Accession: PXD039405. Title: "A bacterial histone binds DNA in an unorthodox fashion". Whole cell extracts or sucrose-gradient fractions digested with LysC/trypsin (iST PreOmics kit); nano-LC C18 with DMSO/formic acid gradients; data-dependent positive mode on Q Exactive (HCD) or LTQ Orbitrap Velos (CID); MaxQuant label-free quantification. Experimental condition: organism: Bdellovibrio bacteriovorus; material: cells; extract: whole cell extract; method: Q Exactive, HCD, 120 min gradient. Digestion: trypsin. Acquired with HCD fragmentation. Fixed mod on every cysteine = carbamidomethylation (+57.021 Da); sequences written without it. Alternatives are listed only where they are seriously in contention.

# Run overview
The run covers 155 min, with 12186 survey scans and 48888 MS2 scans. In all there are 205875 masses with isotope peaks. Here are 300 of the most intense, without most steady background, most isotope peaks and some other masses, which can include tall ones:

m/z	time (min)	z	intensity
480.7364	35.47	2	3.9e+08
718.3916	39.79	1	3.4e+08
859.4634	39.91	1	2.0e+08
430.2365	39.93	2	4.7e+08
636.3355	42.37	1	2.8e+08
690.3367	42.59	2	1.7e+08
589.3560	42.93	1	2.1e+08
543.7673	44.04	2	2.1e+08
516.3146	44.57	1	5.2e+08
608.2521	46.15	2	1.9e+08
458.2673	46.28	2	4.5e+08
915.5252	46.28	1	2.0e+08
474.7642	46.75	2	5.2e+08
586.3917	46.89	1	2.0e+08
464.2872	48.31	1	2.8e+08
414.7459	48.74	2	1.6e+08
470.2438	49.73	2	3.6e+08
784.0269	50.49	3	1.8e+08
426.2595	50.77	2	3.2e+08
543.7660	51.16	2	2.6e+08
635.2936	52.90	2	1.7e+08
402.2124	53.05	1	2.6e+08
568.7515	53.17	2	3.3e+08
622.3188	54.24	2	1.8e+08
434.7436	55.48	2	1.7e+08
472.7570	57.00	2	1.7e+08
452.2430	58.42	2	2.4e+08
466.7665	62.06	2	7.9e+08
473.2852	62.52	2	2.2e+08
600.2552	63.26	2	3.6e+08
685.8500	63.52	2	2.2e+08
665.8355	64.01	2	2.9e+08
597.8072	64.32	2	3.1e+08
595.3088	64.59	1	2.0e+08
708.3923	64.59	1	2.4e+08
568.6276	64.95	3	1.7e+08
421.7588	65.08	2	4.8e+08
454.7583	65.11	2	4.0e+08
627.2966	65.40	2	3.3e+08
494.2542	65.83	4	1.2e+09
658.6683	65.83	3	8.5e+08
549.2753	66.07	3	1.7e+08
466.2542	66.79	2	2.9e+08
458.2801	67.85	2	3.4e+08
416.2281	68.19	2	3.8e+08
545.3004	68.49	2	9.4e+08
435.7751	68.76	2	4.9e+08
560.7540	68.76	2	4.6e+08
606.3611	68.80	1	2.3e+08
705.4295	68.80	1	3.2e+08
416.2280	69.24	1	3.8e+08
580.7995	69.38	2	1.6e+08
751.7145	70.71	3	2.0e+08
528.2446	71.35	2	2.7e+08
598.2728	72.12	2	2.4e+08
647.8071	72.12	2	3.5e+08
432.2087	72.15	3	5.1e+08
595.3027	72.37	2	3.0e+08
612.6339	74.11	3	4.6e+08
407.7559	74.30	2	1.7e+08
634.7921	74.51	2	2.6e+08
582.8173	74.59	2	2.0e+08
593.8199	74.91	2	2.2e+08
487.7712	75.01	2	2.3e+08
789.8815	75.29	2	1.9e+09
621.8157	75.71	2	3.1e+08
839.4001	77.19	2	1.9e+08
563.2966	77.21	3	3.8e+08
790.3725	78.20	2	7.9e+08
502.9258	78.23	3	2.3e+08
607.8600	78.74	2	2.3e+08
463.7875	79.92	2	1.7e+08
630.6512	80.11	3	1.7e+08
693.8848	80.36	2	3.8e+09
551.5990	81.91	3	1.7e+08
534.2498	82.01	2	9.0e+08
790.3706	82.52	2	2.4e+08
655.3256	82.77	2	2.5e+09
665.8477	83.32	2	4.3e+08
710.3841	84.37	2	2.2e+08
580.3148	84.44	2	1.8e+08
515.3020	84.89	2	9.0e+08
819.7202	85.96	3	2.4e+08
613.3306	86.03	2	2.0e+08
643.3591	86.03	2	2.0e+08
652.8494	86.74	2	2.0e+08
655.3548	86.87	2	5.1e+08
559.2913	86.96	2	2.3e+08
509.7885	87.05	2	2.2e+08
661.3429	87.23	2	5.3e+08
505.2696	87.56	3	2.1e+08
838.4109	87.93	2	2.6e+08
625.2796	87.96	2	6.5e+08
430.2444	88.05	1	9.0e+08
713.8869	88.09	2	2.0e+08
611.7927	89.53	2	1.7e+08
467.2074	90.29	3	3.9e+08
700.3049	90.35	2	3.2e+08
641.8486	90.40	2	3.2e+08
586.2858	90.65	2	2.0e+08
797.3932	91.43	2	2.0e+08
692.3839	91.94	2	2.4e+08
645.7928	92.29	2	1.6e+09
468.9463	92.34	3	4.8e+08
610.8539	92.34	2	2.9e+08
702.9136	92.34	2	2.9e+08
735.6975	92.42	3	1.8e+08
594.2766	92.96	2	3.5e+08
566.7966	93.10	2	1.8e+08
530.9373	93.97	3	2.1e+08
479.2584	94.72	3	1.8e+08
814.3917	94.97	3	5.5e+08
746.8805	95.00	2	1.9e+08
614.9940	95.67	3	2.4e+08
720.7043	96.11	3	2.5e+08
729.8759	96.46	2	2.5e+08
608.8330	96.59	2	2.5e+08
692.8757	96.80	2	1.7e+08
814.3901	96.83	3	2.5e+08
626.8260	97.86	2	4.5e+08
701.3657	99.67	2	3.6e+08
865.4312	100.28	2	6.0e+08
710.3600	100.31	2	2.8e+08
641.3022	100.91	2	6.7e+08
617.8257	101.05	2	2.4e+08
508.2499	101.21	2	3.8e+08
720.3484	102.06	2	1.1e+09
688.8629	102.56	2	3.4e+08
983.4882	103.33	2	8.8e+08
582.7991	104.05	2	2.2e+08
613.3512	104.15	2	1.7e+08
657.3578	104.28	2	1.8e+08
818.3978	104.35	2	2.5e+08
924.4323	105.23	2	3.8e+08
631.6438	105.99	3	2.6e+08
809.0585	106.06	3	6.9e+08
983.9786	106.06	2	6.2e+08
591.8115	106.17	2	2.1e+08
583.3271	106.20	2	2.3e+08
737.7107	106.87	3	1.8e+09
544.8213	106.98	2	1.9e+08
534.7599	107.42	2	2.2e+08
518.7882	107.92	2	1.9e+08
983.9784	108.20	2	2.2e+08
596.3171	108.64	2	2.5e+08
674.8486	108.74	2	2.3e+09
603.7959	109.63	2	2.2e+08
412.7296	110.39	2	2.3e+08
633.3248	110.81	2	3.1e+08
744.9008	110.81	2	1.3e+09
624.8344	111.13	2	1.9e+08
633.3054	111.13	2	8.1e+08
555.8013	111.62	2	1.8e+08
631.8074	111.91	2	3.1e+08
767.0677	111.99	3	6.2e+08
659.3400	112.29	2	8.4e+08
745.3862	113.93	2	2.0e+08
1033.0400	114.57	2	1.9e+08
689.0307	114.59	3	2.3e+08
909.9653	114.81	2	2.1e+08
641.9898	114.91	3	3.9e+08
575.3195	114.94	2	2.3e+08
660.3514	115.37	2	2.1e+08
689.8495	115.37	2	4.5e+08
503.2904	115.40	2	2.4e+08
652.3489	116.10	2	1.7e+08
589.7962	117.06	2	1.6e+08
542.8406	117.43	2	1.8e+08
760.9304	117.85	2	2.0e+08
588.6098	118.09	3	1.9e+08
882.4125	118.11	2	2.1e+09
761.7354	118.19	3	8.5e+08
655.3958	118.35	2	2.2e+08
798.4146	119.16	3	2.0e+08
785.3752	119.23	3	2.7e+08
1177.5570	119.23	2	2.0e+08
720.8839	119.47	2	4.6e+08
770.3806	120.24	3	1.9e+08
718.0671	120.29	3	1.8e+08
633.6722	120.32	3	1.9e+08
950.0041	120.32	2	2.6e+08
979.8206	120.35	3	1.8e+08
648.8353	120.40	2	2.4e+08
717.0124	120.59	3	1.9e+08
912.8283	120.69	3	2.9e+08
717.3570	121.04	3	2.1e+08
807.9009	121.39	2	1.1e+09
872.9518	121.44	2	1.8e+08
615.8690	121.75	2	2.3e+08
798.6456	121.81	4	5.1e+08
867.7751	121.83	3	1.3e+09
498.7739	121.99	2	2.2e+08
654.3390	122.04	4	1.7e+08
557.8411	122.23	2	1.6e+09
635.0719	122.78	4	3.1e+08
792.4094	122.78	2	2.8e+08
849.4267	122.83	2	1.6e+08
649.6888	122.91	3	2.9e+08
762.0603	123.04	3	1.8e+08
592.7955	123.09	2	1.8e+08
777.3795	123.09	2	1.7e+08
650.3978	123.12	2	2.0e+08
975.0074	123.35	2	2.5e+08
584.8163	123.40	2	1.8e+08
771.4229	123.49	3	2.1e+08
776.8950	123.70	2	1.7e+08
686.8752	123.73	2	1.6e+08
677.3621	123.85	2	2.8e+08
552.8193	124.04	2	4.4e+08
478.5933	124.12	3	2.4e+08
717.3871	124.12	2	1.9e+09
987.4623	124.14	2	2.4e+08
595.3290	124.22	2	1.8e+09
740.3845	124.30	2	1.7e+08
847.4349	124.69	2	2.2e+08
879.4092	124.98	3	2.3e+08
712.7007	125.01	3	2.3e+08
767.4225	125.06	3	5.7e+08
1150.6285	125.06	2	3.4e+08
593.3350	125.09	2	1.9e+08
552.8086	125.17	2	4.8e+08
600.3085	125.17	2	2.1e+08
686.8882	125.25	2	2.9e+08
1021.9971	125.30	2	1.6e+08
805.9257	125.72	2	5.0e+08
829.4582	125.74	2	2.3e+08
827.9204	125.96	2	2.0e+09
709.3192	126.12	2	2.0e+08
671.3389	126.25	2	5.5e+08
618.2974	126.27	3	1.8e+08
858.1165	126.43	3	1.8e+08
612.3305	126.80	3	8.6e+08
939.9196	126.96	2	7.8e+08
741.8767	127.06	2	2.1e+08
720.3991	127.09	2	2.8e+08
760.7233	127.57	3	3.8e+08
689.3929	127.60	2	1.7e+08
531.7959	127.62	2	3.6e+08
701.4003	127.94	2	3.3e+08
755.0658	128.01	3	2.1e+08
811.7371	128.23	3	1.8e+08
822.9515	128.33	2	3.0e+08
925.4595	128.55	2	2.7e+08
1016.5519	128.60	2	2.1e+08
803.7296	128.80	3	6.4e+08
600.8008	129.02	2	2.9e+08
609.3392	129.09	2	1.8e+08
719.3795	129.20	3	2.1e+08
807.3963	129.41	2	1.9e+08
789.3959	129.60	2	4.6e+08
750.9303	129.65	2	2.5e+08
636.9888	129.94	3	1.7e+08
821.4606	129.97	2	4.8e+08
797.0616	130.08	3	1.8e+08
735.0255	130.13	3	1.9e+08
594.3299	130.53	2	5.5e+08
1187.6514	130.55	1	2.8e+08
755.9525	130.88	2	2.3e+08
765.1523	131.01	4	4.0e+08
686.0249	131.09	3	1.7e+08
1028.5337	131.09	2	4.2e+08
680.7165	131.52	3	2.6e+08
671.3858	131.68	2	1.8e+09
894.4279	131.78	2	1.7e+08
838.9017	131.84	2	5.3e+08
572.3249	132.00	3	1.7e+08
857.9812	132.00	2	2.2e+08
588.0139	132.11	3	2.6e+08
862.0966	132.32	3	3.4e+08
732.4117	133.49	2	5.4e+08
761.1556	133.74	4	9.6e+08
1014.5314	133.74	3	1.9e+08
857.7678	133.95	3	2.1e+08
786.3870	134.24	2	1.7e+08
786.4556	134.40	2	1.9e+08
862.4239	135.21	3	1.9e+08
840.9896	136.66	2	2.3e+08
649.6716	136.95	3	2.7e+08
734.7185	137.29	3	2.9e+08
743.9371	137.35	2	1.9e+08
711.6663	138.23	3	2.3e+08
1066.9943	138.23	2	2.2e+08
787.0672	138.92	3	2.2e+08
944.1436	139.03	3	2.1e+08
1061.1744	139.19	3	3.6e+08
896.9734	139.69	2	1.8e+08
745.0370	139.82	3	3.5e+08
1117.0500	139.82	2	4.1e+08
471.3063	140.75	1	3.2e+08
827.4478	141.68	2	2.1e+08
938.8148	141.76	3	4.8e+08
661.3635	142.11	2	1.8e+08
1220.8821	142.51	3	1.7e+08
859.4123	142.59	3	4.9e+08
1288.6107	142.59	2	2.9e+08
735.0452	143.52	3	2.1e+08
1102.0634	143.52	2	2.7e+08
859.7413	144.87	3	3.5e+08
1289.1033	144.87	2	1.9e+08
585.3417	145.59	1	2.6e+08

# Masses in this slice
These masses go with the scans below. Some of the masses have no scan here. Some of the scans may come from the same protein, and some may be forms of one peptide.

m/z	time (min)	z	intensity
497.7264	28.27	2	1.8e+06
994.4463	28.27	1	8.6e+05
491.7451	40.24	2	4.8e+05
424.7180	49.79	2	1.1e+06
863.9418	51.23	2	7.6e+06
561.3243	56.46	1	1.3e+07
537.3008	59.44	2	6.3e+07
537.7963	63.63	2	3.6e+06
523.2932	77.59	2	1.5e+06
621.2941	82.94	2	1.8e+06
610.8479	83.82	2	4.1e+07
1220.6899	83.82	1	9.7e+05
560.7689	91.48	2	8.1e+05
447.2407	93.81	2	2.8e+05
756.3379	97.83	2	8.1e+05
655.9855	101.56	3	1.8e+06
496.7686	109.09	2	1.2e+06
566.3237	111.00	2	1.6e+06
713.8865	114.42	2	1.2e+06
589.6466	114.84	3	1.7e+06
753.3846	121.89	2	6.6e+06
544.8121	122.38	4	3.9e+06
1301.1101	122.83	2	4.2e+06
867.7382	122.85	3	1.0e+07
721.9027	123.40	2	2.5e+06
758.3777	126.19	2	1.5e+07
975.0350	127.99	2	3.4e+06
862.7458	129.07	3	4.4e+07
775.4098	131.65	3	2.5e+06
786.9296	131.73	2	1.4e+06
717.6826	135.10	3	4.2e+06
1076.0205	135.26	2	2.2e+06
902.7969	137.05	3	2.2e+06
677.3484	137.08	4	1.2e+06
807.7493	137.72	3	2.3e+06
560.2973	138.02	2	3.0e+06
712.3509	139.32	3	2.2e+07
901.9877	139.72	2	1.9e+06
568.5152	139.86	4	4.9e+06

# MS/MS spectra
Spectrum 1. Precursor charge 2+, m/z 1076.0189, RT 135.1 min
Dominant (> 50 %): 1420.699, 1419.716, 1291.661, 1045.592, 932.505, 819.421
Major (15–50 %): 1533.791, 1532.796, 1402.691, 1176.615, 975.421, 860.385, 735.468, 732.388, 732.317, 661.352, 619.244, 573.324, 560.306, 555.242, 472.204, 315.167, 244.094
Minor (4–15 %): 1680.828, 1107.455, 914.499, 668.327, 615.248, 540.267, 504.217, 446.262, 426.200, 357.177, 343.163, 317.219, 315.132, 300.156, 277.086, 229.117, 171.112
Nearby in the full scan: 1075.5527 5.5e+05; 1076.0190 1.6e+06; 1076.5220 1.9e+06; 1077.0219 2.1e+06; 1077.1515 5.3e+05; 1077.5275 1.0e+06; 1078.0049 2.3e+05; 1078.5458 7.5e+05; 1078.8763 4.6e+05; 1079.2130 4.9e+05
Possible identities:
1. AGDVEM[Oxidation]LQDMILSATNEAVK | 0.99
Ions assigned: 171.112: int. AV; 229.117: int. VE; 244.094: b(3); 277.086: int. EM[Oxidation]; 300.156: int. EAV; 315.132: int. NEA; 315.167: a(4); 317.219: y(3); 343.163: b(4); 357.177: int. LQD; 446.262: y(4); 472.204: b(5); 504.217: int. M[Oxidation]LQD; 555.242: b(6)-CH4SO; 560.306: y(5); 619.244: b(6); 661.352: y(6); 668.327: b(7)-CH4SO; 732.317: b(7); 732.388: y(7); 819.421: y(8); 860.385: b(8); 914.499: y(9)-H2O; 932.505: y(9); 975.421: b(9); 1045.592: y(10); 1291.661: y(12); 1402.691: y(13)-NH3; 1419.716: y(13); 1532.796: y(14); 1533.791: y(14) 13C

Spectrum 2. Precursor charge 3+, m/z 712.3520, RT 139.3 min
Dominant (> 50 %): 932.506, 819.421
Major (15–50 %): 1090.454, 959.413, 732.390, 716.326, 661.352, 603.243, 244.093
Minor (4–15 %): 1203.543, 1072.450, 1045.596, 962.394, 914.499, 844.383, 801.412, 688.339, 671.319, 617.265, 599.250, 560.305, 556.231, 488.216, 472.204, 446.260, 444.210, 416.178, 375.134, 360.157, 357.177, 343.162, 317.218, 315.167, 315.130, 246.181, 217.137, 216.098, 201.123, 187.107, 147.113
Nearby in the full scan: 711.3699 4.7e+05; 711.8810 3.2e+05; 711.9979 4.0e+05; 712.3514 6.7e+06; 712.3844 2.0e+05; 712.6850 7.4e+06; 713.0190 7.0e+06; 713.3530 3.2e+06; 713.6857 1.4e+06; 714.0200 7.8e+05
Relative to scan 1, this peptide measures about 15.99 Da lighter. Shared peaks include scan 1's y(3), y(4), y(5), y(6), y(7), y(8), y(9) and y(10). Moved by the same mass: scan 1's b(6) to 603.243, b(7) to 716.326, b(8) to 844.383, b(9) to 959.413.
Possible identities:
1. AGDVEMLQDMILSATNEAVK | 0.99
Ions assigned: 147.113: y(1); 201.123: int. LS; 216.098: a(3); 244.093: b(3); 246.181: y(2); 315.130: int. NEA; 315.167: a(4); 317.218: y(3); 343.162: b(4); 357.177: int. LQD; 360.157: int. VEM; 375.134: int. QDM; 416.178: int. ATNE; 444.210: a(5); 446.260: y(4); 472.204: b(5); 488.216: int. MLQD; 560.305: y(5); 603.243: b(6); 661.352: y(6); 716.326: b(7); 732.390: y(7); 801.412: y(8)-H2O; 819.421: y(8); 844.383: b(8); 914.499: y(9)-H2O; 932.506: y(9); 959.413: b(9); 1045.596: y(10); 1072.450: b(10)-H2O; 1090.454: b(10); 1203.543: b(11)

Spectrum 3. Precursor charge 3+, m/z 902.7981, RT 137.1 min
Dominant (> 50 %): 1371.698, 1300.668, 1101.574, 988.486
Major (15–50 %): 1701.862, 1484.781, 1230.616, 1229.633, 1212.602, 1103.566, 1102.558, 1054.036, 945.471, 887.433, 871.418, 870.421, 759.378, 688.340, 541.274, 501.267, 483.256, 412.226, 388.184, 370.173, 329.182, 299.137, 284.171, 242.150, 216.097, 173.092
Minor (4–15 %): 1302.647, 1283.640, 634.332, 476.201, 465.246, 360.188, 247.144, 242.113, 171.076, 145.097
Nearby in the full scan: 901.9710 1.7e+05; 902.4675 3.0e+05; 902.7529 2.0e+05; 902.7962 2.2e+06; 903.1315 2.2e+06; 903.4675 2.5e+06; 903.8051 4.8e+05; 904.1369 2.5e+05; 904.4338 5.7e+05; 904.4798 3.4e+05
Possible identities:
1. ATSGALVFATSSEIAAQLTQAFEQHK | 0.99
Ions assigned: 145.097: a(2); 173.092: b(2); 216.097: int. SGA; 242.113: b(3)-H2O; 242.150: int. QL; 247.144: int. VF; 284.171: y(2); 299.137: b(4)-H2O; 329.182: int. SGAL; 360.188: a(5); 370.173: b(5)-H2O; 388.184: b(5); 412.226: y(3); 483.256: b(6)-H2O; 501.267: b(6); 541.274: y(4); 688.340: y(5); 759.378: y(6); 870.421: y(7)-NH3; 871.418: y(7)-NH3 13C; 887.433: y(7); 988.486: y(8); 1054.036: y(19)++; 1101.574: y(9); 1103.566: y(20)++; 1212.602: y(10)-NH3; 1229.633: y(10); 1283.640: y(11)-NH3; 1300.668: y(11); 1371.698: y(12); 1484.781: y(13); 1701.862: b(18)-NH3

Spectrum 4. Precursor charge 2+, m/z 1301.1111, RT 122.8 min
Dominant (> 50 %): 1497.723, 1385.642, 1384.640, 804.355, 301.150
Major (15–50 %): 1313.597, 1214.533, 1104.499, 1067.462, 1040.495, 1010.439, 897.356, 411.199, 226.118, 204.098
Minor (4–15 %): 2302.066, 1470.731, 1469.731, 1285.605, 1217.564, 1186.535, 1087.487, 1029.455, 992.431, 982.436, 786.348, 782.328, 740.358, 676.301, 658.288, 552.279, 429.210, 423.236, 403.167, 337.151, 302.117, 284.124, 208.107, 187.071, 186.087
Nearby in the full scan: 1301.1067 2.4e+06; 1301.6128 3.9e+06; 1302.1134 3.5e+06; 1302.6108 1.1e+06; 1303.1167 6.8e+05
Possible identities:
1. VSVHEDDDIGFVALPGM[Oxidation]TSSVQPQG | 0.99
Ions assigned: 186.087: y(2)-H2O; 187.071: y(2)-NH3; 204.098: y(2); 226.118: int. QP; 284.124: y(3)-NH3; 301.150: y(3); 302.117: int. PGM[Oxidation]; 403.167: int. PGM[Oxidation]T; 411.199: y(4)-H2O; 423.236: b(4); 429.210: y(4); 552.279: b(5); 740.358: b(14)-H2O++; 782.328: b(7); 897.356: b(8); 992.431: b(9)-H2O; 1010.439: b(9); 1040.495: y(11)-CH4SO; 1067.462: b(10); 1087.487: y(11)-NH3; 1104.499: y(11); 1186.535: a(11); 1214.533: b(11); 1285.605: a(12); 1313.597: b(12); 1384.640: b(13); 1385.642: b(13) 13C; 1469.731: a(14); 1470.731: a(14) 13C; 1497.723: b(14)

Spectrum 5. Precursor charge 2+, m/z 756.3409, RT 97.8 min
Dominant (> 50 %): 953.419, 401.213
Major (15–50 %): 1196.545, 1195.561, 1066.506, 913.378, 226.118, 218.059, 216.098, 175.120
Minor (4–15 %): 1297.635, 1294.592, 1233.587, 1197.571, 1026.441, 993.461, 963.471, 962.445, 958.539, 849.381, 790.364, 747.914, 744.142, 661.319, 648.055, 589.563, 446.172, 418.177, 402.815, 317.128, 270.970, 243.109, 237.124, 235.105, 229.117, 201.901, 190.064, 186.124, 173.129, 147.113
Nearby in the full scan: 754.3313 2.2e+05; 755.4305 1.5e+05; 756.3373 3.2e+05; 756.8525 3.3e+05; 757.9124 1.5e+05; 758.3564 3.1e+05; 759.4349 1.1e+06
Possible identities:
1. GCVEIYEEELDR | 0.99
Ions assigned: 175.120: y(1); 190.064: a(2); 218.059: b(2); 229.117: int. VE; 317.128: b(3); 418.177: a(4); 446.172: b(4); 661.319: y(5); 790.364: y(6); 953.419: y(7); 1066.506: y(8); 1195.561: y(9); 1294.592: y(10)

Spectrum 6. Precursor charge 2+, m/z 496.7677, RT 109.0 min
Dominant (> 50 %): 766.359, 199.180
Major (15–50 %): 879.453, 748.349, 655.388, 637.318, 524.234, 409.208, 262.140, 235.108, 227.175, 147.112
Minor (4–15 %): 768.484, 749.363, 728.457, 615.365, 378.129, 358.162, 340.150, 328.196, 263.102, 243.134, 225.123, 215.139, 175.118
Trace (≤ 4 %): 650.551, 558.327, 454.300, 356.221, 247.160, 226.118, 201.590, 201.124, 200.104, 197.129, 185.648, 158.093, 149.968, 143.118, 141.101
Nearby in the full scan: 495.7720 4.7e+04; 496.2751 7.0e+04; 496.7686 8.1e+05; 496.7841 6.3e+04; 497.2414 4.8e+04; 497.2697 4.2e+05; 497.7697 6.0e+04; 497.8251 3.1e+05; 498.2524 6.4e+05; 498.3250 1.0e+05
Possible identities:
1. LLEIDFDK | 0.99
Ions assigned: 147.112: y(1); 199.180: a(2); 215.139: int. LE-CO; 225.123: int. LE-H2O; 227.175: b(2); 235.108: int. DF-CO; 243.134: int. LE; 262.140: y(2); 263.102: int. DF; 340.150: int. EID-H2O; 356.221: b(3); 358.162: int. EID; 378.129: int. DFD; 409.208: y(3); 524.234: y(4); 637.318: y(5); 748.349: y(6)-H2O; 766.359: y(6); 879.453: y(7)

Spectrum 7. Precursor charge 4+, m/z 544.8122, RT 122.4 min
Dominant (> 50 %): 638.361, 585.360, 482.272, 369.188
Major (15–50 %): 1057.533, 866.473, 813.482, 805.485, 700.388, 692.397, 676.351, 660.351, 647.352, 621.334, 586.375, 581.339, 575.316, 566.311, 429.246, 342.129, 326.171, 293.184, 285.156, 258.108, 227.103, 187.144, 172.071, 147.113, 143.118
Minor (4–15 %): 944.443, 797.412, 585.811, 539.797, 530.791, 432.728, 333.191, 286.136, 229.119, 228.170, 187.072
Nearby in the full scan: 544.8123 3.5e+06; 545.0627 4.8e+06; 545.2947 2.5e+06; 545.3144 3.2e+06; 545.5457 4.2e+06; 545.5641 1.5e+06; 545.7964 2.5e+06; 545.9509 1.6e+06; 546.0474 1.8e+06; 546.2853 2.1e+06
Possible identities:
1. VKVN[Deamidated]GDHLITALTIDPEVLK | 0.80
Ions assigned: 147.113: y(1); 228.170: b(2); 293.184: y(5)++; 326.171: int. IDP; 342.129: int. DPE; 432.728: b(8)++; 530.791: b(10)-H2O++; 539.797: b(10)++; 566.311: b(11)-H2O++; 575.316: b(11)++; 585.360: y(5); 700.388: y(6)

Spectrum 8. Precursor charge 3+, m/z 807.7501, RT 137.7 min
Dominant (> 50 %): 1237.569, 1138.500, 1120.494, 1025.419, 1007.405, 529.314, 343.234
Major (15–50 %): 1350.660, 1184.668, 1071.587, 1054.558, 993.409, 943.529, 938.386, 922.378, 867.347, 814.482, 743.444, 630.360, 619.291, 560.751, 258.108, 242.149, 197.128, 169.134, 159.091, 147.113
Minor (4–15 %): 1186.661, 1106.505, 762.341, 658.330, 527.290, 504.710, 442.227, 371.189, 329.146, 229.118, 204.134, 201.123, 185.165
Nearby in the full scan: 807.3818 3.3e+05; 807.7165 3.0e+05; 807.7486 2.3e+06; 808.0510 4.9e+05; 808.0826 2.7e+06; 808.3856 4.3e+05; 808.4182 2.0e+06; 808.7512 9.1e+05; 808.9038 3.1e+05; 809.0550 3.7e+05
Possible identities:
1. DLVGHDDDASLVLQEALTWPVK | 0.99
Ions assigned: 147.113: y(1); 159.091: W immonium; 169.134: int. PV-CO; 197.128: int. PV; 201.123: a(2); 229.118: b(2); 242.149: int. LQ; 258.108: int. QE; 329.146: int. QEA; 343.234: y(3); 442.227: int. LQEA; 527.290: y(9)-H2O++; 529.314: y(4); 560.751: b(11)-H2O++; 619.291: b(12)++; 630.360: y(5); 743.444: y(6); 814.482: y(7); 867.347: b(8); 938.386: b(9); 943.529: y(8); 1007.405: b(10)-H2O; 1025.419: b(10); 1054.558: y(9)-NH3; 1071.587: y(9); 1120.494: b(11)-H2O; 1138.500: b(11); 1184.668: y(10); 1237.569: b(12); 1350.660: b(13)

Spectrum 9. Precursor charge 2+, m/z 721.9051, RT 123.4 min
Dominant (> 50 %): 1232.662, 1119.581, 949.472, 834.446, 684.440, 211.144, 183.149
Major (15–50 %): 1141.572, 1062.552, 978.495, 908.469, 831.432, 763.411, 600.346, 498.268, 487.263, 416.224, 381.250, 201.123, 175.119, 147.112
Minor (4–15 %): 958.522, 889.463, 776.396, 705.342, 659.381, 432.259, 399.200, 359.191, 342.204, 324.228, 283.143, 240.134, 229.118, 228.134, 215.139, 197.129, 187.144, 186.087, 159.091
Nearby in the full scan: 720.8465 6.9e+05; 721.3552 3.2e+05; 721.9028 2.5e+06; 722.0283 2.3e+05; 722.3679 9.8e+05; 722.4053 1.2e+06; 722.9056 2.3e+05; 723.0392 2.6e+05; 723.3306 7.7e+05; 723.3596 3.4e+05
Possible identities:
1. PILGLDAYIAPGSR | 0.95
Ions assigned: 175.119: y(1); 183.149: a(2); 201.123: int. LD-CO; 211.144: b(2); 229.118: int. LD; 324.228: b(3); 381.250: b(4); 399.200: y(4)-NH3; 416.224: y(4); 487.263: y(5); 600.346: y(6); 763.411: y(7); 834.446: y(8); 949.472: y(9); 1062.552: y(10); 1119.581: y(11); 1232.662: y(12)

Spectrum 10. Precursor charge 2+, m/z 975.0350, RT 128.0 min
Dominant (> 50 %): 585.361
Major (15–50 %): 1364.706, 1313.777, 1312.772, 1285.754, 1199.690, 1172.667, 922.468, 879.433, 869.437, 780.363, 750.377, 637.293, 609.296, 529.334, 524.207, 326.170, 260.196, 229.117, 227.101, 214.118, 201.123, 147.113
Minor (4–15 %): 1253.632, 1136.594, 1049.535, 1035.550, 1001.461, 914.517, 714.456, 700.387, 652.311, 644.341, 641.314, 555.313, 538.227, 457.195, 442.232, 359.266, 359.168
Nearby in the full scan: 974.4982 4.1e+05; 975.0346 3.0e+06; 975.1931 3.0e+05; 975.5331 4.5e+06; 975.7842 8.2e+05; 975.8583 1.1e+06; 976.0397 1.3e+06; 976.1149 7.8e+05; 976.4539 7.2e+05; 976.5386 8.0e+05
Possible identities:
1. VN[Deamidated]GDHLITALTIDPEVLK | 0.40
Ions assigned: 147.113: y(1); 201.123: int. ID-CO; 227.101: int. PE; 229.117: int. ID; 260.196: y(2); 326.170: int. IDP; 359.266: y(3); 524.207: b(5); 585.361: y(5); 609.296: a(6); 637.293: b(6); 700.387: y(6); 750.377: b(7); 914.517: y(8); 922.468: b(9); 1035.550: b(10); 1136.594: b(11); 1199.690: y(11); 1312.772: y(12); 1313.777: y(12) 13C; 1364.706: b(13)

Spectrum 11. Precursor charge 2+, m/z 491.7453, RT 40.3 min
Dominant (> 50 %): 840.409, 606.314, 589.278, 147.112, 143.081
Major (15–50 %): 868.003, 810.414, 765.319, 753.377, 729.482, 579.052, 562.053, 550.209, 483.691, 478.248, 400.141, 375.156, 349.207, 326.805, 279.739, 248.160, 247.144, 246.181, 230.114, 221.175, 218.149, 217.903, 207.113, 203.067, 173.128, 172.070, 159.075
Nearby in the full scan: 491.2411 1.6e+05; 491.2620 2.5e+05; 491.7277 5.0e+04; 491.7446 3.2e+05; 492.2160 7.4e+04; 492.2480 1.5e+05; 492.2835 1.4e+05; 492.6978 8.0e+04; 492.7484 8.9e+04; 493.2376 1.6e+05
Possible identities:
1. AASFQETTK | 0.99
Ions assigned: 143.081: b(2); 147.112: y(1); 159.075: int. AS; 230.114: b(3); 248.160: y(2); 349.207: y(3); 478.248: y(4); 589.278: y(5)-NH3; 606.314: y(5); 753.377: y(6); 840.409: y(7)

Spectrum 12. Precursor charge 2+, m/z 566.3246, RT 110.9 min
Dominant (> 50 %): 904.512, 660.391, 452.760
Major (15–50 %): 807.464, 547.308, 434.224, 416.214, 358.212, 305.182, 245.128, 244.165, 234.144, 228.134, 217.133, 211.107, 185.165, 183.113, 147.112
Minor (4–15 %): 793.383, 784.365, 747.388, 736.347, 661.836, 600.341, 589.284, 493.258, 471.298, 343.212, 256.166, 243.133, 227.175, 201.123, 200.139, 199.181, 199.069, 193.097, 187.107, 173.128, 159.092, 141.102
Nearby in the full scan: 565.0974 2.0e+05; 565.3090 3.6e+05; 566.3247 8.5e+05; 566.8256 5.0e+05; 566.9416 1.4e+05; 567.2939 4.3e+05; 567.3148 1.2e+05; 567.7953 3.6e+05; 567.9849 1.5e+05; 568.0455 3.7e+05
Possible identities:
1. INPFLLEASK | 0.50
2. LNPFLLEASK | 0.50
Ions assigned, assuming the first: 147.112: y(1); 199.181: int. LL-CO; 200.139: a(2); 211.107: b(2)-NH3; 217.133: int. PF-CO; 227.175: int. LL; 228.134: b(2); 234.144: y(2); 243.133: int. LE; 245.128: int. PF; 305.182: y(3); 358.212: int. PFL; 416.214: y(4)-H2O; 434.224: y(4); 452.760: y(8)++; 471.298: int. PFLL; 547.308: y(5); 600.341: int. PFLLE; 660.391: y(6); 807.464: y(7); 904.512: y(8)

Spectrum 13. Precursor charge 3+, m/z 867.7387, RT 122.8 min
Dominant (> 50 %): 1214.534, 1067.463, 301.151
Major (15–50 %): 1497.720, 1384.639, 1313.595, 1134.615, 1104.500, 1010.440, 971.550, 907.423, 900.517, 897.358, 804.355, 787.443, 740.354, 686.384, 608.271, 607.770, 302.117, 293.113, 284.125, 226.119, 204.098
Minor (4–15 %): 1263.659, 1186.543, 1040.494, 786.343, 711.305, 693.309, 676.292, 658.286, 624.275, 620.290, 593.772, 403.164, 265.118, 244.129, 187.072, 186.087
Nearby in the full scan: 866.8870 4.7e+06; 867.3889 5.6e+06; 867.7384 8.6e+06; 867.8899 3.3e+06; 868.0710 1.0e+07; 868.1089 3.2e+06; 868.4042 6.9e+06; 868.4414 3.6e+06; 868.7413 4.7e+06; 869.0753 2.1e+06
Same neutral mass as scan 4, in a different charge state and at about the same time. Shared peaks include that scan's b(10), b(11), b(12), b(13), b(14), y(2), y(3) and y(11).
Possible identities:
1. VSVHEDDDIGFVALPGM[Oxidation]TSSVQPQG | 0.90
Ions assigned: 186.087: y(2)-H2O; 187.072: y(2)-NH3; 204.098: y(2); 226.119: int. QP; 284.125: y(3)-NH3; 301.151: y(3); 302.117: int. PGM[Oxidation]; 403.164: int. PGM[Oxidation]T; 607.770: b(11)++; 608.271: b(11)++ 13C; 740.354: b(14)-H2O++; 897.358: b(8); 1010.440: b(9); 1040.494: y(11)-CH4SO; 1067.463: b(10); 1104.500: y(11); 1186.543: a(11); 1214.534: b(11); 1313.595: b(12); 1384.639: b(13); 1497.720: b(14)
Further peaks fit a co-eluting peptide: NHDTGVSPVFAGGVEYAITPEIATR, 3+, precursor 867.77. Ions: 624.275: b(6); 686.384: y(6); 711.305: b(7); 900.517: y(8); 907.423: b(9); 971.550: y(9); 1134.615: y(10); 1263.659: y(11)

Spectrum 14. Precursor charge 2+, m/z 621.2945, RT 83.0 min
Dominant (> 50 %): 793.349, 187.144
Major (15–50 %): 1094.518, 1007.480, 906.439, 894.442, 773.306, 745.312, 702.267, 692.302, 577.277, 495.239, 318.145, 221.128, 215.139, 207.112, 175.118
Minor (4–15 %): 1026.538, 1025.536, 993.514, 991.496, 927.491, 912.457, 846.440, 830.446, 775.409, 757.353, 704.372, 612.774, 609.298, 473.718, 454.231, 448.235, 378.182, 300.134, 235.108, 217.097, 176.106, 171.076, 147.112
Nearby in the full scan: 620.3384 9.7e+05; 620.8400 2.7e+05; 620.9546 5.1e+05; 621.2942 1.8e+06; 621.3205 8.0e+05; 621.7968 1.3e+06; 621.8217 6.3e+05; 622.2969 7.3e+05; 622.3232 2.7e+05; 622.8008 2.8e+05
Possible identities:
1. FSTLTDECLR | 0.99
Ions assigned: 175.118: y(1); 187.144: int. TL-CO; 207.112: a(2); 215.139: int. TL; 217.097: b(2)-H2O; 235.108: b(2); 318.145: b(3)-H2O; 448.235: y(3); 495.239: y(8)-H2O++; 577.277: y(4); 612.774: parent-NH3++; 692.302: y(5); 793.349: y(6); 906.439: y(7); 1007.480: y(8); 1094.518: y(9)

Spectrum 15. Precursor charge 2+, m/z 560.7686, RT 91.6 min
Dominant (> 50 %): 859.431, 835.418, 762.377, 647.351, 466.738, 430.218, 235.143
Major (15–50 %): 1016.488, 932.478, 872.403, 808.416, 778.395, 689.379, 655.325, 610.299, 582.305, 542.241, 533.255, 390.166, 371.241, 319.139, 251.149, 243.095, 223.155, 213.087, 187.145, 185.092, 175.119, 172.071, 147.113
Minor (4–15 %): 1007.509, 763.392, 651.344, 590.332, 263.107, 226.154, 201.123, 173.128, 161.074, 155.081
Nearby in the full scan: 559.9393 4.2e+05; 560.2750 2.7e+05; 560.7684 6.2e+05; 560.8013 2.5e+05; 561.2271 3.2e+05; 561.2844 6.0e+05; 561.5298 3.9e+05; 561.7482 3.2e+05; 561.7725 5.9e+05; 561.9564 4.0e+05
Possible identities:
1. GMPGGMAQLMK | 0.98
Ions assigned: 147.113: y(1); 161.074: a(2); 466.738: y(9)++; 542.241: int. PGGMAQ; 590.332: y(5); 778.395: y(7); 835.418: y(8); 932.478: y(9)

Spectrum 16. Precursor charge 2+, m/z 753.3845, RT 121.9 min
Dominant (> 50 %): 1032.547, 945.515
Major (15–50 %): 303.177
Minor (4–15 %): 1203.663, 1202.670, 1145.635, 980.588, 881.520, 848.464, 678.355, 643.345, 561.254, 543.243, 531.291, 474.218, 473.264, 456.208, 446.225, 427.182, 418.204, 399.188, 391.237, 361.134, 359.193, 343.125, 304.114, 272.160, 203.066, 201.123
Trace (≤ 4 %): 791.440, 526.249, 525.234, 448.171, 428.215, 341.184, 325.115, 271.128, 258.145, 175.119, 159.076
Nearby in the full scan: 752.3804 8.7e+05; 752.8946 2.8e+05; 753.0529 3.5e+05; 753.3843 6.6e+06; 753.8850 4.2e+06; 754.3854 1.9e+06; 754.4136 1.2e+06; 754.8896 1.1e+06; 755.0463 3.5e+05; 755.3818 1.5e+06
Possible identities:
1. SDTGLSPGLFLDQR | 0.99
Ions assigned: 159.076: int. TG; 175.119: y(1); 201.123: int. LS; 203.066: b(2); 258.145: int. GLS; 272.160: int. TGL; 303.177: y(2); 304.114: b(3); 343.125: b(4)-H2O; 359.193: int. TGLS; 361.134: b(4); 418.204: y(3); 446.225: a(5); 456.208: b(5)-H2O; 473.264: y(8)++; 474.218: b(5); 531.291: y(4); 543.243: b(6)-H2O; 561.254: b(6); 643.345: y(12)-H2O++; 678.355: y(5); 791.440: y(6); 848.464: y(7); 945.515: y(8); 1032.547: y(9); 1145.635: y(10)

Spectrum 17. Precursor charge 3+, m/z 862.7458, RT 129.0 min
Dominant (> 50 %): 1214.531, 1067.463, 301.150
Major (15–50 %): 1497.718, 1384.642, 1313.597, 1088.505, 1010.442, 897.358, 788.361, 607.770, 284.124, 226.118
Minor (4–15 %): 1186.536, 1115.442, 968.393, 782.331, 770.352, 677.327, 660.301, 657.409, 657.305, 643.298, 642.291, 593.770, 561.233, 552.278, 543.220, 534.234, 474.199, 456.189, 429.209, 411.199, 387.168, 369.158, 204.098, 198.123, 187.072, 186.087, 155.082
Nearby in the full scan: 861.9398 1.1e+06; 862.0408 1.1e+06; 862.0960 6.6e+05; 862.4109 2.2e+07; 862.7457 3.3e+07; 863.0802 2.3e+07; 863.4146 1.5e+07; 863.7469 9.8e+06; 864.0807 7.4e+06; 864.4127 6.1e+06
Possible identities:
1. VSVHEDDDIGFVALPGMTSSVQPQG selected as M+1 | 0.99
Ions assigned: 155.082: int. PG; 186.087: y(2)-H2O; 187.072: y(2)-NH3; 198.123: int. QP-CO; 204.098: y(2); 226.118: int. QP; 284.124: y(3)-NH3; 301.150: y(3); 387.168: int. PGMT; 411.199: y(4)-H2O; 429.209: y(4); 474.199: int. PGMTS; 534.234: b(10)++; 552.278: b(5); 561.233: int. PGMTSS; 607.770: b(11)++; 657.305: b(12)++; 782.331: b(7); 897.358: b(8); 1010.442: b(9); 1067.463: b(10); 1088.505: y(11); 1186.536: a(11); 1214.531: b(11); 1313.597: b(12); 1384.642: b(13); 1497.718: b(14)

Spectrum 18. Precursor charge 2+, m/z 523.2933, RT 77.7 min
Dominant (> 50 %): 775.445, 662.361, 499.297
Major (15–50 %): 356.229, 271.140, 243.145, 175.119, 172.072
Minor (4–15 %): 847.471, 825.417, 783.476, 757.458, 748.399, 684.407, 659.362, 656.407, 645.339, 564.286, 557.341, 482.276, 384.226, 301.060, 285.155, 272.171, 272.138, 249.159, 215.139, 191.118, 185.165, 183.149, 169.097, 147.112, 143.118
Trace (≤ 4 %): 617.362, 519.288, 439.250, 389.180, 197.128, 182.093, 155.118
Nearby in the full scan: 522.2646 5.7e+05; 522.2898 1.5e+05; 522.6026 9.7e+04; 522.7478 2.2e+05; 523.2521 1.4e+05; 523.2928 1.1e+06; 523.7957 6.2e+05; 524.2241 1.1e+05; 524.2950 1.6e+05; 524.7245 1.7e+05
Possible identities:
1. GGGVLYPINR | 0.99
Ions assigned: 172.072: b(3); 175.119: y(1); 243.145: a(4); 271.140: b(4); 272.138: y(2)-NH3; 356.229: a(5); 384.226: b(5); 482.276: y(4)-NH3; 499.297: y(4); 645.339: y(5)-NH3; 662.361: y(5); 775.445: y(6)

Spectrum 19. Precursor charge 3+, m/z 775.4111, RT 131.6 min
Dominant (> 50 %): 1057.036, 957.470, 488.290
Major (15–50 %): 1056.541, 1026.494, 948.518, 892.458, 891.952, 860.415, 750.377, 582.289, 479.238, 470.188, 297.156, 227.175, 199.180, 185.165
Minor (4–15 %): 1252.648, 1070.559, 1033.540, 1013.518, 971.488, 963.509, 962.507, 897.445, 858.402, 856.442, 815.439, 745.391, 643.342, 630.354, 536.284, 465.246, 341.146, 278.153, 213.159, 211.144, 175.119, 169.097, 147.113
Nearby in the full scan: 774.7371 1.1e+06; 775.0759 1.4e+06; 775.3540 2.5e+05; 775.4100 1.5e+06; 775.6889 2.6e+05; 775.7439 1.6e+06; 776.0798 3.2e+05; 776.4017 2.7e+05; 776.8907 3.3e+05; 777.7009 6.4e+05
Possible identities:
1. ILPAPAQGLDFELPDQEPLMK selected as M+2 | 0.90
Ions assigned: 147.113: y(1); 199.180: a(2); 227.175: b(2); 278.153: y(2); 297.156: int. PAQ; 341.146: int. PDQ; 465.246: int. PAPAQ; 470.188: int. PDQE; 479.238: y(8)++; 488.290: y(4); 582.289: int. PAQGLD; 745.391: y(6); 860.415: y(7); 957.470: y(8); 1070.559: y(9); 1252.648: b(12)

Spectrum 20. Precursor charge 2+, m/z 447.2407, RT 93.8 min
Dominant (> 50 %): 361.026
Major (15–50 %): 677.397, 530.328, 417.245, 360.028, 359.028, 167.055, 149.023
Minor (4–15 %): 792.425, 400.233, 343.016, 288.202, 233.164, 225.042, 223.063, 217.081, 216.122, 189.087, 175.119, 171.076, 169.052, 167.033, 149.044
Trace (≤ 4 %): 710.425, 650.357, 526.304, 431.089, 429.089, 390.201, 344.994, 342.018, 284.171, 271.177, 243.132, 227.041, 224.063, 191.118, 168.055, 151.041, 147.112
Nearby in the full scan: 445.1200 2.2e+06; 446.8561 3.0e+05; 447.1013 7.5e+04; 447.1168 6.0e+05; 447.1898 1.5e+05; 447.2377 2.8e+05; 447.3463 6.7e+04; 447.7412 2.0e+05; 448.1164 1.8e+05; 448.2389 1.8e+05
Possible identities:
1. TDFIELR | 0.99
Ions assigned: 175.119: y(1); 189.087: a(2); 217.081: b(2); 271.177: y(2)-NH3; 288.202: y(2); 390.201: int. FIE; 417.245: y(3); 530.328: y(4); 677.397: y(5); 792.425: y(6)

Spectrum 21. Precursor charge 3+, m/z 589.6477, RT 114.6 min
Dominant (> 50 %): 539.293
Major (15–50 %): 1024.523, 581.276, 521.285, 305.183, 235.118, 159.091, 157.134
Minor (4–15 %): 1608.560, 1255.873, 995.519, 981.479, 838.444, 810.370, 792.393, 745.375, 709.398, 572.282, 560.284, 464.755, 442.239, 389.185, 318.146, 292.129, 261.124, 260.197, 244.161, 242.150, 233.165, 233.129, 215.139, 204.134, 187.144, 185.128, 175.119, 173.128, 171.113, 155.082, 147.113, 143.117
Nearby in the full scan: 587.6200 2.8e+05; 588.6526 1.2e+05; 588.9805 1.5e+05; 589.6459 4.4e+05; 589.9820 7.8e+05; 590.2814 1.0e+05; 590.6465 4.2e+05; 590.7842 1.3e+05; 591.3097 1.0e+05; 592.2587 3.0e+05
Possible identities:
1. ALGPYQLWEAVPHTGK | 0.99
Ions assigned: 143.117: int. LG-CO; 147.113: y(1); 155.082: int. GP; 157.134: a(2); 159.091: W immonium; 171.113: int. LG; 185.128: b(2); 204.134: y(2); 233.129: int. PY-CO; 235.118: int. PH; 242.150: b(3); 261.124: int. PY; 292.129: int. YQ; 305.183: y(3); 318.146: int. GPY; 389.185: int. PYQ; 442.239: y(4); 521.285: y(5)-H2O; 539.293: y(5); 709.398: y(7); 838.444: y(8); 1024.523: y(9)

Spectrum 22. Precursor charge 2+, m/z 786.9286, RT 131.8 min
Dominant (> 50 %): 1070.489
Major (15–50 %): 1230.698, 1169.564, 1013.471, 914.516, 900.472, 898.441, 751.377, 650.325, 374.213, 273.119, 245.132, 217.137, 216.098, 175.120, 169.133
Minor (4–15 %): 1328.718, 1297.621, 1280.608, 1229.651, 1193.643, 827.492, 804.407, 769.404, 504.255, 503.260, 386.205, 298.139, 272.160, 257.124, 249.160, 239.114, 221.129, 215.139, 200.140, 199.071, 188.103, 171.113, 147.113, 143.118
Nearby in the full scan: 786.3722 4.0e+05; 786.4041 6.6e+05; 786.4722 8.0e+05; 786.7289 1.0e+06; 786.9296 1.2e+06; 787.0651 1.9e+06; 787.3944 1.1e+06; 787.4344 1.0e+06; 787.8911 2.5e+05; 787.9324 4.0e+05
Possible identities:
1. IMVDTVSPLEDILK | 0.65
2. IMVDTVSPLEDLLK | 0.25
Ions assigned, assuming the first: 147.113: y(1); 217.137: a(2); 245.132: b(2); 827.492: y(7); 914.516: y(8); 1229.651: y(11); 1328.718: y(12)
Further peaks fit a co-eluting peptide: NTGIYLTGLQQVGDFTFEGAAR, 3+, precursor 786.73. Ions: 175.120: y(1); 216.098: b(2); 273.119: b(3); 374.213: y(4); 386.205: b(4); 503.260: y(5); 650.325: y(6); 751.377: y(7); 898.441: y(8); 1013.471: y(9); 1070.489: y(10); 1297.621: y(12)

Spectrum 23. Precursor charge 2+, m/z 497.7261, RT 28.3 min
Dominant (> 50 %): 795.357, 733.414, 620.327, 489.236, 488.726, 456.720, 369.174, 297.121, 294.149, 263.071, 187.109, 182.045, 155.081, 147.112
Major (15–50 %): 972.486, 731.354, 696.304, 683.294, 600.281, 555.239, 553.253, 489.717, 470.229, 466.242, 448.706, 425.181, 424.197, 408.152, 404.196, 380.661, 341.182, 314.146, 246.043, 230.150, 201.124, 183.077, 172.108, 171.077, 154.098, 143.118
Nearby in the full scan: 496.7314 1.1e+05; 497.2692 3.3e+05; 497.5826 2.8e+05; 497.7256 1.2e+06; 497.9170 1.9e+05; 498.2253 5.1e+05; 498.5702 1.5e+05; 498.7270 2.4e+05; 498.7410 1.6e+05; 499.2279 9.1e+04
Possible identities:
1. QANQMQM[Oxidation]K | 0.99
Ions assigned: 147.112: y(1); 172.108: a(2); 183.077: b(2)-NH3; 230.150: y(2)-CH4SO; 294.149: y(2); 297.121: b(3)-NH3; 314.146: b(3); 404.196: y(3)-H2O; 424.197: b(4)-H2O; 425.181: b(4)-NH3; 488.726: parent-H2O++; 553.253: y(4); 555.239: b(5)-H2O; 683.294: b(6)-H2O; 731.354: y(6)-CH4SO; 795.357: y(6)

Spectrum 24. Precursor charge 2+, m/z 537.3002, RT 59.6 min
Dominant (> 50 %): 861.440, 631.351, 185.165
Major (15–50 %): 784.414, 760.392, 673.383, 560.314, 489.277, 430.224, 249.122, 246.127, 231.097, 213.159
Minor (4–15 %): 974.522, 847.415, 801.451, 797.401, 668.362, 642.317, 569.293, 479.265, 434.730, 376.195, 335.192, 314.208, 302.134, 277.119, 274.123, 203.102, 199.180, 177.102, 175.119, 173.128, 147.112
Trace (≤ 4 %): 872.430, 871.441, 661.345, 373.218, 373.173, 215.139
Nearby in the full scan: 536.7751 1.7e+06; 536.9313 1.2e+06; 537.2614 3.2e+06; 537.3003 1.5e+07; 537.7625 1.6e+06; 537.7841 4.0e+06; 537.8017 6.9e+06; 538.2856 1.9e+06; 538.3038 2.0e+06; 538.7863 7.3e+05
Possible identities:
1. VLTEAAINSR | 0.99
Ions assigned: 175.119: y(1); 185.165: a(2); 203.102: int. TE-CO; 213.159: b(2); 215.139: int. LT; 231.097: int. TE; 302.134: int. TEA; 314.208: b(3); 373.173: int. TEAA; 376.195: y(3); 489.277: y(4); 560.314: y(5); 631.351: y(6); 760.392: y(7); 861.440: y(8); 974.522: y(9)

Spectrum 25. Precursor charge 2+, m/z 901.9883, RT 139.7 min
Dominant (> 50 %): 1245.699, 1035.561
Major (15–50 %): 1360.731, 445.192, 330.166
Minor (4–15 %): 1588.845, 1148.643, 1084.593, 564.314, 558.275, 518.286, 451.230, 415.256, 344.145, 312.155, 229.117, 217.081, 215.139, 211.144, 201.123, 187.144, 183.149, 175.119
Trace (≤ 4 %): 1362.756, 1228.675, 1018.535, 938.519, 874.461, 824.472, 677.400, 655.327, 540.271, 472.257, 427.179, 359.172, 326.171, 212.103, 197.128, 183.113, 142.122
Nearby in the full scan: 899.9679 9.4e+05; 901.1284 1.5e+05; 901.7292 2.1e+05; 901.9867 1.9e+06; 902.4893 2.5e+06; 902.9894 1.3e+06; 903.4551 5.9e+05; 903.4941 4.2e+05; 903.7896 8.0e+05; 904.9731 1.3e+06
Possible identities:
1. ITDLDPLPNFLLFER | 0.99
Ions assigned: 175.119: y(1); 183.149: int. PL-CO; 187.144: a(2); 197.128: b(2)-H2O; 201.123: int. DL-CO; 211.144: int. PL; 212.103: int. PN; 215.139: b(2); 217.081: int. TD; 229.117: int. DL; 312.155: b(3)-H2O; 326.171: int. LDP; 330.166: b(3); 344.145: int. DLD; 359.172: int. PNF; 445.192: int. TDLD; 451.230: y(3); 472.257: int. LPNF; 518.286: y(8)++; 540.271: b(5)-H2O; 558.275: b(5); 564.314: y(4); 655.327: b(6); 677.400: y(5); 824.472: y(6); 938.519: y(7); 1018.535: y(8)-NH3; 1035.561: y(8); 1148.643: y(9); 1228.675: y(10)-NH3; 1245.699: y(10); 1360.731: y(11); 1588.845: y(13)

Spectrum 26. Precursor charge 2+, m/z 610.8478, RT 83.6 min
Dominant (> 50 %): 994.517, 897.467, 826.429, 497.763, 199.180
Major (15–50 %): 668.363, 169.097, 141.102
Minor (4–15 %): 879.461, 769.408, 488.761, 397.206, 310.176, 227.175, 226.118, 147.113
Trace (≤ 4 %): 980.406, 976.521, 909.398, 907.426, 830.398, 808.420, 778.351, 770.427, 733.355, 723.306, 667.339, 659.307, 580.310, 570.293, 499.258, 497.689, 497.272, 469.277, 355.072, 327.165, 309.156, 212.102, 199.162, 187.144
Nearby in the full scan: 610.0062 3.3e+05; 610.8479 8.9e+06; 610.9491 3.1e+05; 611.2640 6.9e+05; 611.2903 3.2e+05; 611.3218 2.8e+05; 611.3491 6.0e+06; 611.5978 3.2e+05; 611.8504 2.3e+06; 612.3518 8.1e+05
Possible identities:
1. LIPAGTGLTSYK | 0.99
Ions assigned: 141.102: int. PA-CO; 147.113: y(1); 169.097: int. PA; 199.180: a(2); 226.118: int. PAG; 227.175: b(2); 310.176: y(2); 327.165: int. PAGT; 397.206: y(3); 488.761: y(10)-H2O++; 497.272: int. PAGTGL; 497.763: y(10)++; 668.363: y(6); 769.408: y(7); 808.420: y(8)-H2O; 826.429: y(8); 879.461: y(9)-H2O; 897.467: y(9); 994.517: y(10)

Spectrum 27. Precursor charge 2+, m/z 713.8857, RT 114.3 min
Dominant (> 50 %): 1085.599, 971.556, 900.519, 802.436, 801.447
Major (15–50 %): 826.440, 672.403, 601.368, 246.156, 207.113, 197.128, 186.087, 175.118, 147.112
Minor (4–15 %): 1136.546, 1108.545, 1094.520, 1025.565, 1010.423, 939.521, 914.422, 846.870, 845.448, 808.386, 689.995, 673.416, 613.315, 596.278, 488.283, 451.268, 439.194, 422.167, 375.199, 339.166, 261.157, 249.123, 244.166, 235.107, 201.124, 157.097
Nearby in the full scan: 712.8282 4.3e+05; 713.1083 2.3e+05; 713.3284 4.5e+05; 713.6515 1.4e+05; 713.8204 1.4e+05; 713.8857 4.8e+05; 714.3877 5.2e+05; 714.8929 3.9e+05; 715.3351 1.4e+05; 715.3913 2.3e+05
Possible identities:
1. GVGQNAVEAIIEAR | 0.99
Ions assigned: 157.097: b(2); 175.118: y(1); 186.087: int. GQ; 246.156: y(2); 375.199: y(3); 439.194: b(5)-NH3; 488.283: y(4); 601.368: y(5); 672.403: y(6); 801.447: y(7); 808.386: b(9)-H2O; 900.519: y(8); 971.556: y(9); 1085.599: y(10)

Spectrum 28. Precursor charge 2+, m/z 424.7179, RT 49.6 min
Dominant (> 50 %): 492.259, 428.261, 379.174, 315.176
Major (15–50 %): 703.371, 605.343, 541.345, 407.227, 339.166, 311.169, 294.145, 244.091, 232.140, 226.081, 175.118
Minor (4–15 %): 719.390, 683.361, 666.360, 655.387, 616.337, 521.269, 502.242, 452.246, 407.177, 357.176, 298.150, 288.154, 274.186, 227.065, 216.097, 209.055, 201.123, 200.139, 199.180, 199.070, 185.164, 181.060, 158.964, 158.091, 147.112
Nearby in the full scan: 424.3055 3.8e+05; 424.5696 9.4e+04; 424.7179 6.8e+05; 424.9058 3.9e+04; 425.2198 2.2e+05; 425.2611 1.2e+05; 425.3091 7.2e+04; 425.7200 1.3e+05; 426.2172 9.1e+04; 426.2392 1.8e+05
Possible identities:
1. ENIIM[Oxidation]GR | 0.99
Ions assigned: 158.091: y(1)-NH3; 175.118: y(1); 216.097: a(2); 226.081: b(2)-H2O; 227.065: b(2)-NH3; 232.140: y(2); 244.091: b(2); 315.176: y(3)-CH4SO; 339.166: b(3)-H2O; 357.176: b(3); 379.174: y(3); 428.261: y(4)-CH4SO; 452.246: b(4)-H2O; 492.259: y(4); 541.345: y(5)-CH4SO; 605.343: y(5); 655.387: y(6)-CH4SO; 719.390: y(6)

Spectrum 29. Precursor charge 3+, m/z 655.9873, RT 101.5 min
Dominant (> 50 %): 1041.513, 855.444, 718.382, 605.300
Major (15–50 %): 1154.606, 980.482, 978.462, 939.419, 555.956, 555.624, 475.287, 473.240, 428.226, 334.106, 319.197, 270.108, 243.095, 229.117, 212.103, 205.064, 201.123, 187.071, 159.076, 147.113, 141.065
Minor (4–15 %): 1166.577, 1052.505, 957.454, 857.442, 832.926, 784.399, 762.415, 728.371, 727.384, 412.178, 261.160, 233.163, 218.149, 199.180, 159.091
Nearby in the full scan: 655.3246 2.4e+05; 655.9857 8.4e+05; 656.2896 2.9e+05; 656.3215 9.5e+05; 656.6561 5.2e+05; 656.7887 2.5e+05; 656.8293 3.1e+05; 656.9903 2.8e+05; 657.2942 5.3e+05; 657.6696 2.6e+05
Possible identities:
1. GEDPNAEVLWHIGNTASR | 0.99
Ions assigned: 159.076: a(2); 159.091: W immonium; 187.071: b(2); 201.123: int. EV-CO; 212.103: int. PN; 229.117: int. EV; 428.226: y(8)++; 555.624: y(15)+++; 555.956: y(15)+++ 13C; 605.300: y(6); 718.382: y(7); 727.384: y(13)++; 784.399: y(14)++; 832.926: y(15)++; 855.444: y(8); 1041.513: y(9); 1154.606: y(10)

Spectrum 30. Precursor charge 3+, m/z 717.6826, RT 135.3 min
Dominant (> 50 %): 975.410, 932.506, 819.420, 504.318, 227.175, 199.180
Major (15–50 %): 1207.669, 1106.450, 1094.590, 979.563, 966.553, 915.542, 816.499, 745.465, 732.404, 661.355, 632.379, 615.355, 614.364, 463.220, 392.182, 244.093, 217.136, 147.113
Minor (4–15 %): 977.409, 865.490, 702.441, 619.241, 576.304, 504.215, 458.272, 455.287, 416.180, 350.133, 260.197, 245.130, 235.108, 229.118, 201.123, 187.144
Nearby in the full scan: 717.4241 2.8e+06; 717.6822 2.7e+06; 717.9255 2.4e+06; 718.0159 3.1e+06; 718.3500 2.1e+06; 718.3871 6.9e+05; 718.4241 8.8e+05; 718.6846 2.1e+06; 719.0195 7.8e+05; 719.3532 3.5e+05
Same neutral mass as scan 1, in a different charge state and at about the same time. Shared peaks include that scan's b(3), b(6), b(9), y(6), y(8) and y(9).
Possible identities:
1. AGDVEM[Oxidation]LQDMILSATNEAVK | 0.90
Ions assigned: 147.113: y(1); 244.093: b(3); 416.180: int. ATNE; 504.215: int. M[Oxidation]LQD; 619.241: b(6); 661.355: y(6); 819.420: y(8); 932.506: y(9); 975.410: b(9); 1106.450: b(10)
Further peaks fit a co-eluting peptide: LLLDYAIQPFLK, 2+, precursor 717.42. Ions: 227.175: b(2); 260.197: y(2); 455.287: b(4); 504.318: y(4); 632.379: y(5); 745.465: y(6); 816.499: y(7); 979.563: y(8); 1094.590: y(9); 1207.669: y(10)

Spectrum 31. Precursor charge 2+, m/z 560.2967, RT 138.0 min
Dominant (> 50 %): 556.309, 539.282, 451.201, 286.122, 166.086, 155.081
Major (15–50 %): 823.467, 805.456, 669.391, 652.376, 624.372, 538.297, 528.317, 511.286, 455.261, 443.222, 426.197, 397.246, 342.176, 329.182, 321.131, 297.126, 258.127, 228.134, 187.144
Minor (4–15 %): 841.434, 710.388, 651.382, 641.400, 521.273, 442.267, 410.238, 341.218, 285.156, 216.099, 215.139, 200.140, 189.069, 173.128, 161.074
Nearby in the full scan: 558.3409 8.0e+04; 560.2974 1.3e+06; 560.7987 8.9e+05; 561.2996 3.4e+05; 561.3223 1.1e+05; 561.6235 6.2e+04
Possible identities:
1. ITGGLNIPGMF | 0.99
Ions assigned: 155.081: int. PG; 161.074: int. GM-CO; 166.086: y(1); 187.144: a(2); 189.069: int. GM; 200.140: int. LN-CO; 215.139: b(2); 216.099: int. TGG; 228.134: int. LN; 285.156: int. GLN; 286.122: int. PGM; 297.126: y(2); 329.182: b(4); 341.218: int. LNI; 342.176: int. GGLN; 442.267: b(5); 451.201: y(4); 528.317: a(6); 538.297: b(6)-H2O; 539.282: b(6)-NH3; 556.309: b(6); 641.400: a(7); 651.382: b(7)-H2O; 669.391: b(7); 805.456: b(9)-H2O; 823.467: b(9)

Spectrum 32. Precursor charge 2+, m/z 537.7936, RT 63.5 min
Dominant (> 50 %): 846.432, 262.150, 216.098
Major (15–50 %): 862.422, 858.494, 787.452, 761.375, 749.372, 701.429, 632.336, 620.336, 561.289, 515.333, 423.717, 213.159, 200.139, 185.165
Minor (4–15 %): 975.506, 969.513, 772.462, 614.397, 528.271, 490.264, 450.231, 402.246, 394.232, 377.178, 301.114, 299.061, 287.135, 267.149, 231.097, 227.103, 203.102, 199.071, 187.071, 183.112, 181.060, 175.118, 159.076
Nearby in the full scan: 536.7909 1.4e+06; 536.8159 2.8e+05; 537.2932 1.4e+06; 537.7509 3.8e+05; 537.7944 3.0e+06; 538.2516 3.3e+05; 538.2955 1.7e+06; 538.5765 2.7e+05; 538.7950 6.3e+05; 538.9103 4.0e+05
Against scan 24, this peptide measures about 0.99 Da heavier. The peaks in common include that scan's b(2) and y(1). Shifted by that mass: that scan's y(3) to 377.178, y(4) to 490.264, y(6) to 632.336, y(7) to 761.375, y(8) to 862.422.
Possible identities:
1. VLTEAAIN[Deamidated]SR | 0.99
Ions assigned: 175.118: y(1); 185.165: a(2); 203.102: int. TE-CO; 213.159: b(2); 231.097: int. TE; 262.150: y(2); 377.178: y(3); 490.264: y(4); 632.336: y(6); 761.375: y(7); 862.422: y(8); 975.506: y(9)

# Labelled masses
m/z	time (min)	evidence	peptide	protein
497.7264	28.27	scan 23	QANQMQM[Oxidation]K	Nucleoid-associated protein Bd3732 (Q6MH31)
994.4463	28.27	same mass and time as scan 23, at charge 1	QANQMQM[Oxidation]K	Nucleoid-associated protein Bd3732 (Q6MH31)
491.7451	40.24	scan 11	AASFQETTK	rpoC
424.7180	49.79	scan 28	ENIIM[Oxidation]GR	rpoC
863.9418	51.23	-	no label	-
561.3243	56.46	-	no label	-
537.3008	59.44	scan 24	VLTEAAINSR	rpoC
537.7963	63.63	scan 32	VLTEAAIN[Deamidated]SR	rpoC
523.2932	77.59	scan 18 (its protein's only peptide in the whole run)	GGGVLYPINR	2-oxoglutarate/malate translocator (Q6MLW6) (rests on one peptide)
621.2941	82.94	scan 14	FSTLTDECLR	Methyltransferase (Q6MNN8)
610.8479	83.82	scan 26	LIPAGTGLTSYK	rpoC
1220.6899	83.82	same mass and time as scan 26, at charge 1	LIPAGTGLTSYK	rpoC
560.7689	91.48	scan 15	GMPGGMAQLMK	Nucleoid-associated protein Bd3732 (Q6MH31)
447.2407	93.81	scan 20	TDFIELR	dnaE
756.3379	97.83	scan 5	GCVEIYEEELDR	Methyltransferase (Q6MNN8)
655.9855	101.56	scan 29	GEDPNAEVLWHIGNTASR	Methyltransferase (Q6MNN8)
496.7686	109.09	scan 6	LLEIDFDK	rsmJ
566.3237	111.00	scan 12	INPFLLEASK (I or L uncertain)	dnaE
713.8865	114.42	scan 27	GVGQNAVEAIIEAR	dnaE
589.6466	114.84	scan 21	ALGPYQLWEAVPHTGK	Methyltransferase (Q6MNN8)
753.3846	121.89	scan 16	SDTGLSPGLFLDQR	Methyltransferase (Q6MNN8)
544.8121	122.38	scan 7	VKVN[Deamidated]GDHLITALTIDPEVLK (uncertain)	Nucleoid-associated protein Bd3732 (Q6MH31), if the peptide is right
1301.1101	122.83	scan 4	VSVHEDDDIGFVALPGM[Oxidation]TSSVQPQG	rpoC
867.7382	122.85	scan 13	VSVHEDDDIGFVALPGM[Oxidation]TSSVQPQG	rpoC
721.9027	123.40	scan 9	PILGLDAYIAPGSR	dnaE
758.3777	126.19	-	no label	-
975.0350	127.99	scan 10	VN[Deamidated]GDHLITALTIDPEVLK (only a guess)	Nucleoid-associated protein Bd3732 (Q6MH31), if the peptide is right
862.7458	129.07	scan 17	VSVHEDDDIGFVALPGMTSSVQPQG selected as M+1	rpoC
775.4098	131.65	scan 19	ILPAPAQGLDFELPDQEPLMK selected as M+2	Methyltransferase (Q6MNN8)
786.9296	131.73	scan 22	IMVDTVSPLEDILK (I or L uncertain)	dnaE
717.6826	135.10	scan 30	AGDVEM[Oxidation]LQDMILSATNEAVK	Nucleoid-associated protein Bd3732 (Q6MH31)
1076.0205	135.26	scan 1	AGDVEM[Oxidation]LQDMILSATNEAVK	Nucleoid-associated protein Bd3732 (Q6MH31)
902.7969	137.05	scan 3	ATSGALVFATSSEIAAQLTQAFEQHK	Methyltransferase (Q6MNN8)
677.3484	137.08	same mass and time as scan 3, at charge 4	ATSGALVFATSSEIAAQLTQAFEQHK	Methyltransferase (Q6MNN8)
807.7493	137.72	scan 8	DLVGHDDDASLVLQEALTWPVK	rsmJ
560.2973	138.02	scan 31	ITGGLNIPGMF	Nucleoid-associated protein Bd3732 (Q6MH31)
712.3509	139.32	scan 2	AGDVEMLQDMILSATNEAVK	Nucleoid-associated protein Bd3732 (Q6MH31)
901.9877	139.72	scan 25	ITDLDPLPNFLLFER	dnaE
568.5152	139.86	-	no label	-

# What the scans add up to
- Scans 1, 2, 15, 23, 30 and 31: 4 peptides of Nucleoid-associated protein Bd3732 (Bd3732, Q6MH31). These scans cover residues 3-21, 65-84 and 97-107 of its 107 residues. Scans 7 and 10 may belong here too.
- Scans 3, 5, 14, 16, 19, 21 and 29: 7 peptides of Methyltransferase (Bd1206, Q6MNN8). These scans cover residues 35-46, 57-82, 132-147, 228-237, 293-310, 324-337 and 494-514 of its 521 residues.
- Scans 4, 11, 13, 17, 24, 26, 28 and 32: 5 peptides of DNA-directed RNA polymerase subunit beta' (rpoC, Q6MJ10). These scans cover residues 1302-1320, 1329-1347 and 1351-1375 of its 1375 residues.
- Scans 6 and 8: 2 peptides of Ribosomal RNA small subunit methyltransferase J (rsmJ, Q6MQB7). These scans cover residues 64-71 and 197-218 of its 252 residues.
- Scans 9, 12, 20, 22, 25 and 27: 6 peptides of DNA polymerase III subunit alpha (dnaE, Q6MLD4). These scans cover residues 61-74, 187-196, 390-404, 841-854, 1086-1099 and 1172-1178 of its 1179 residues.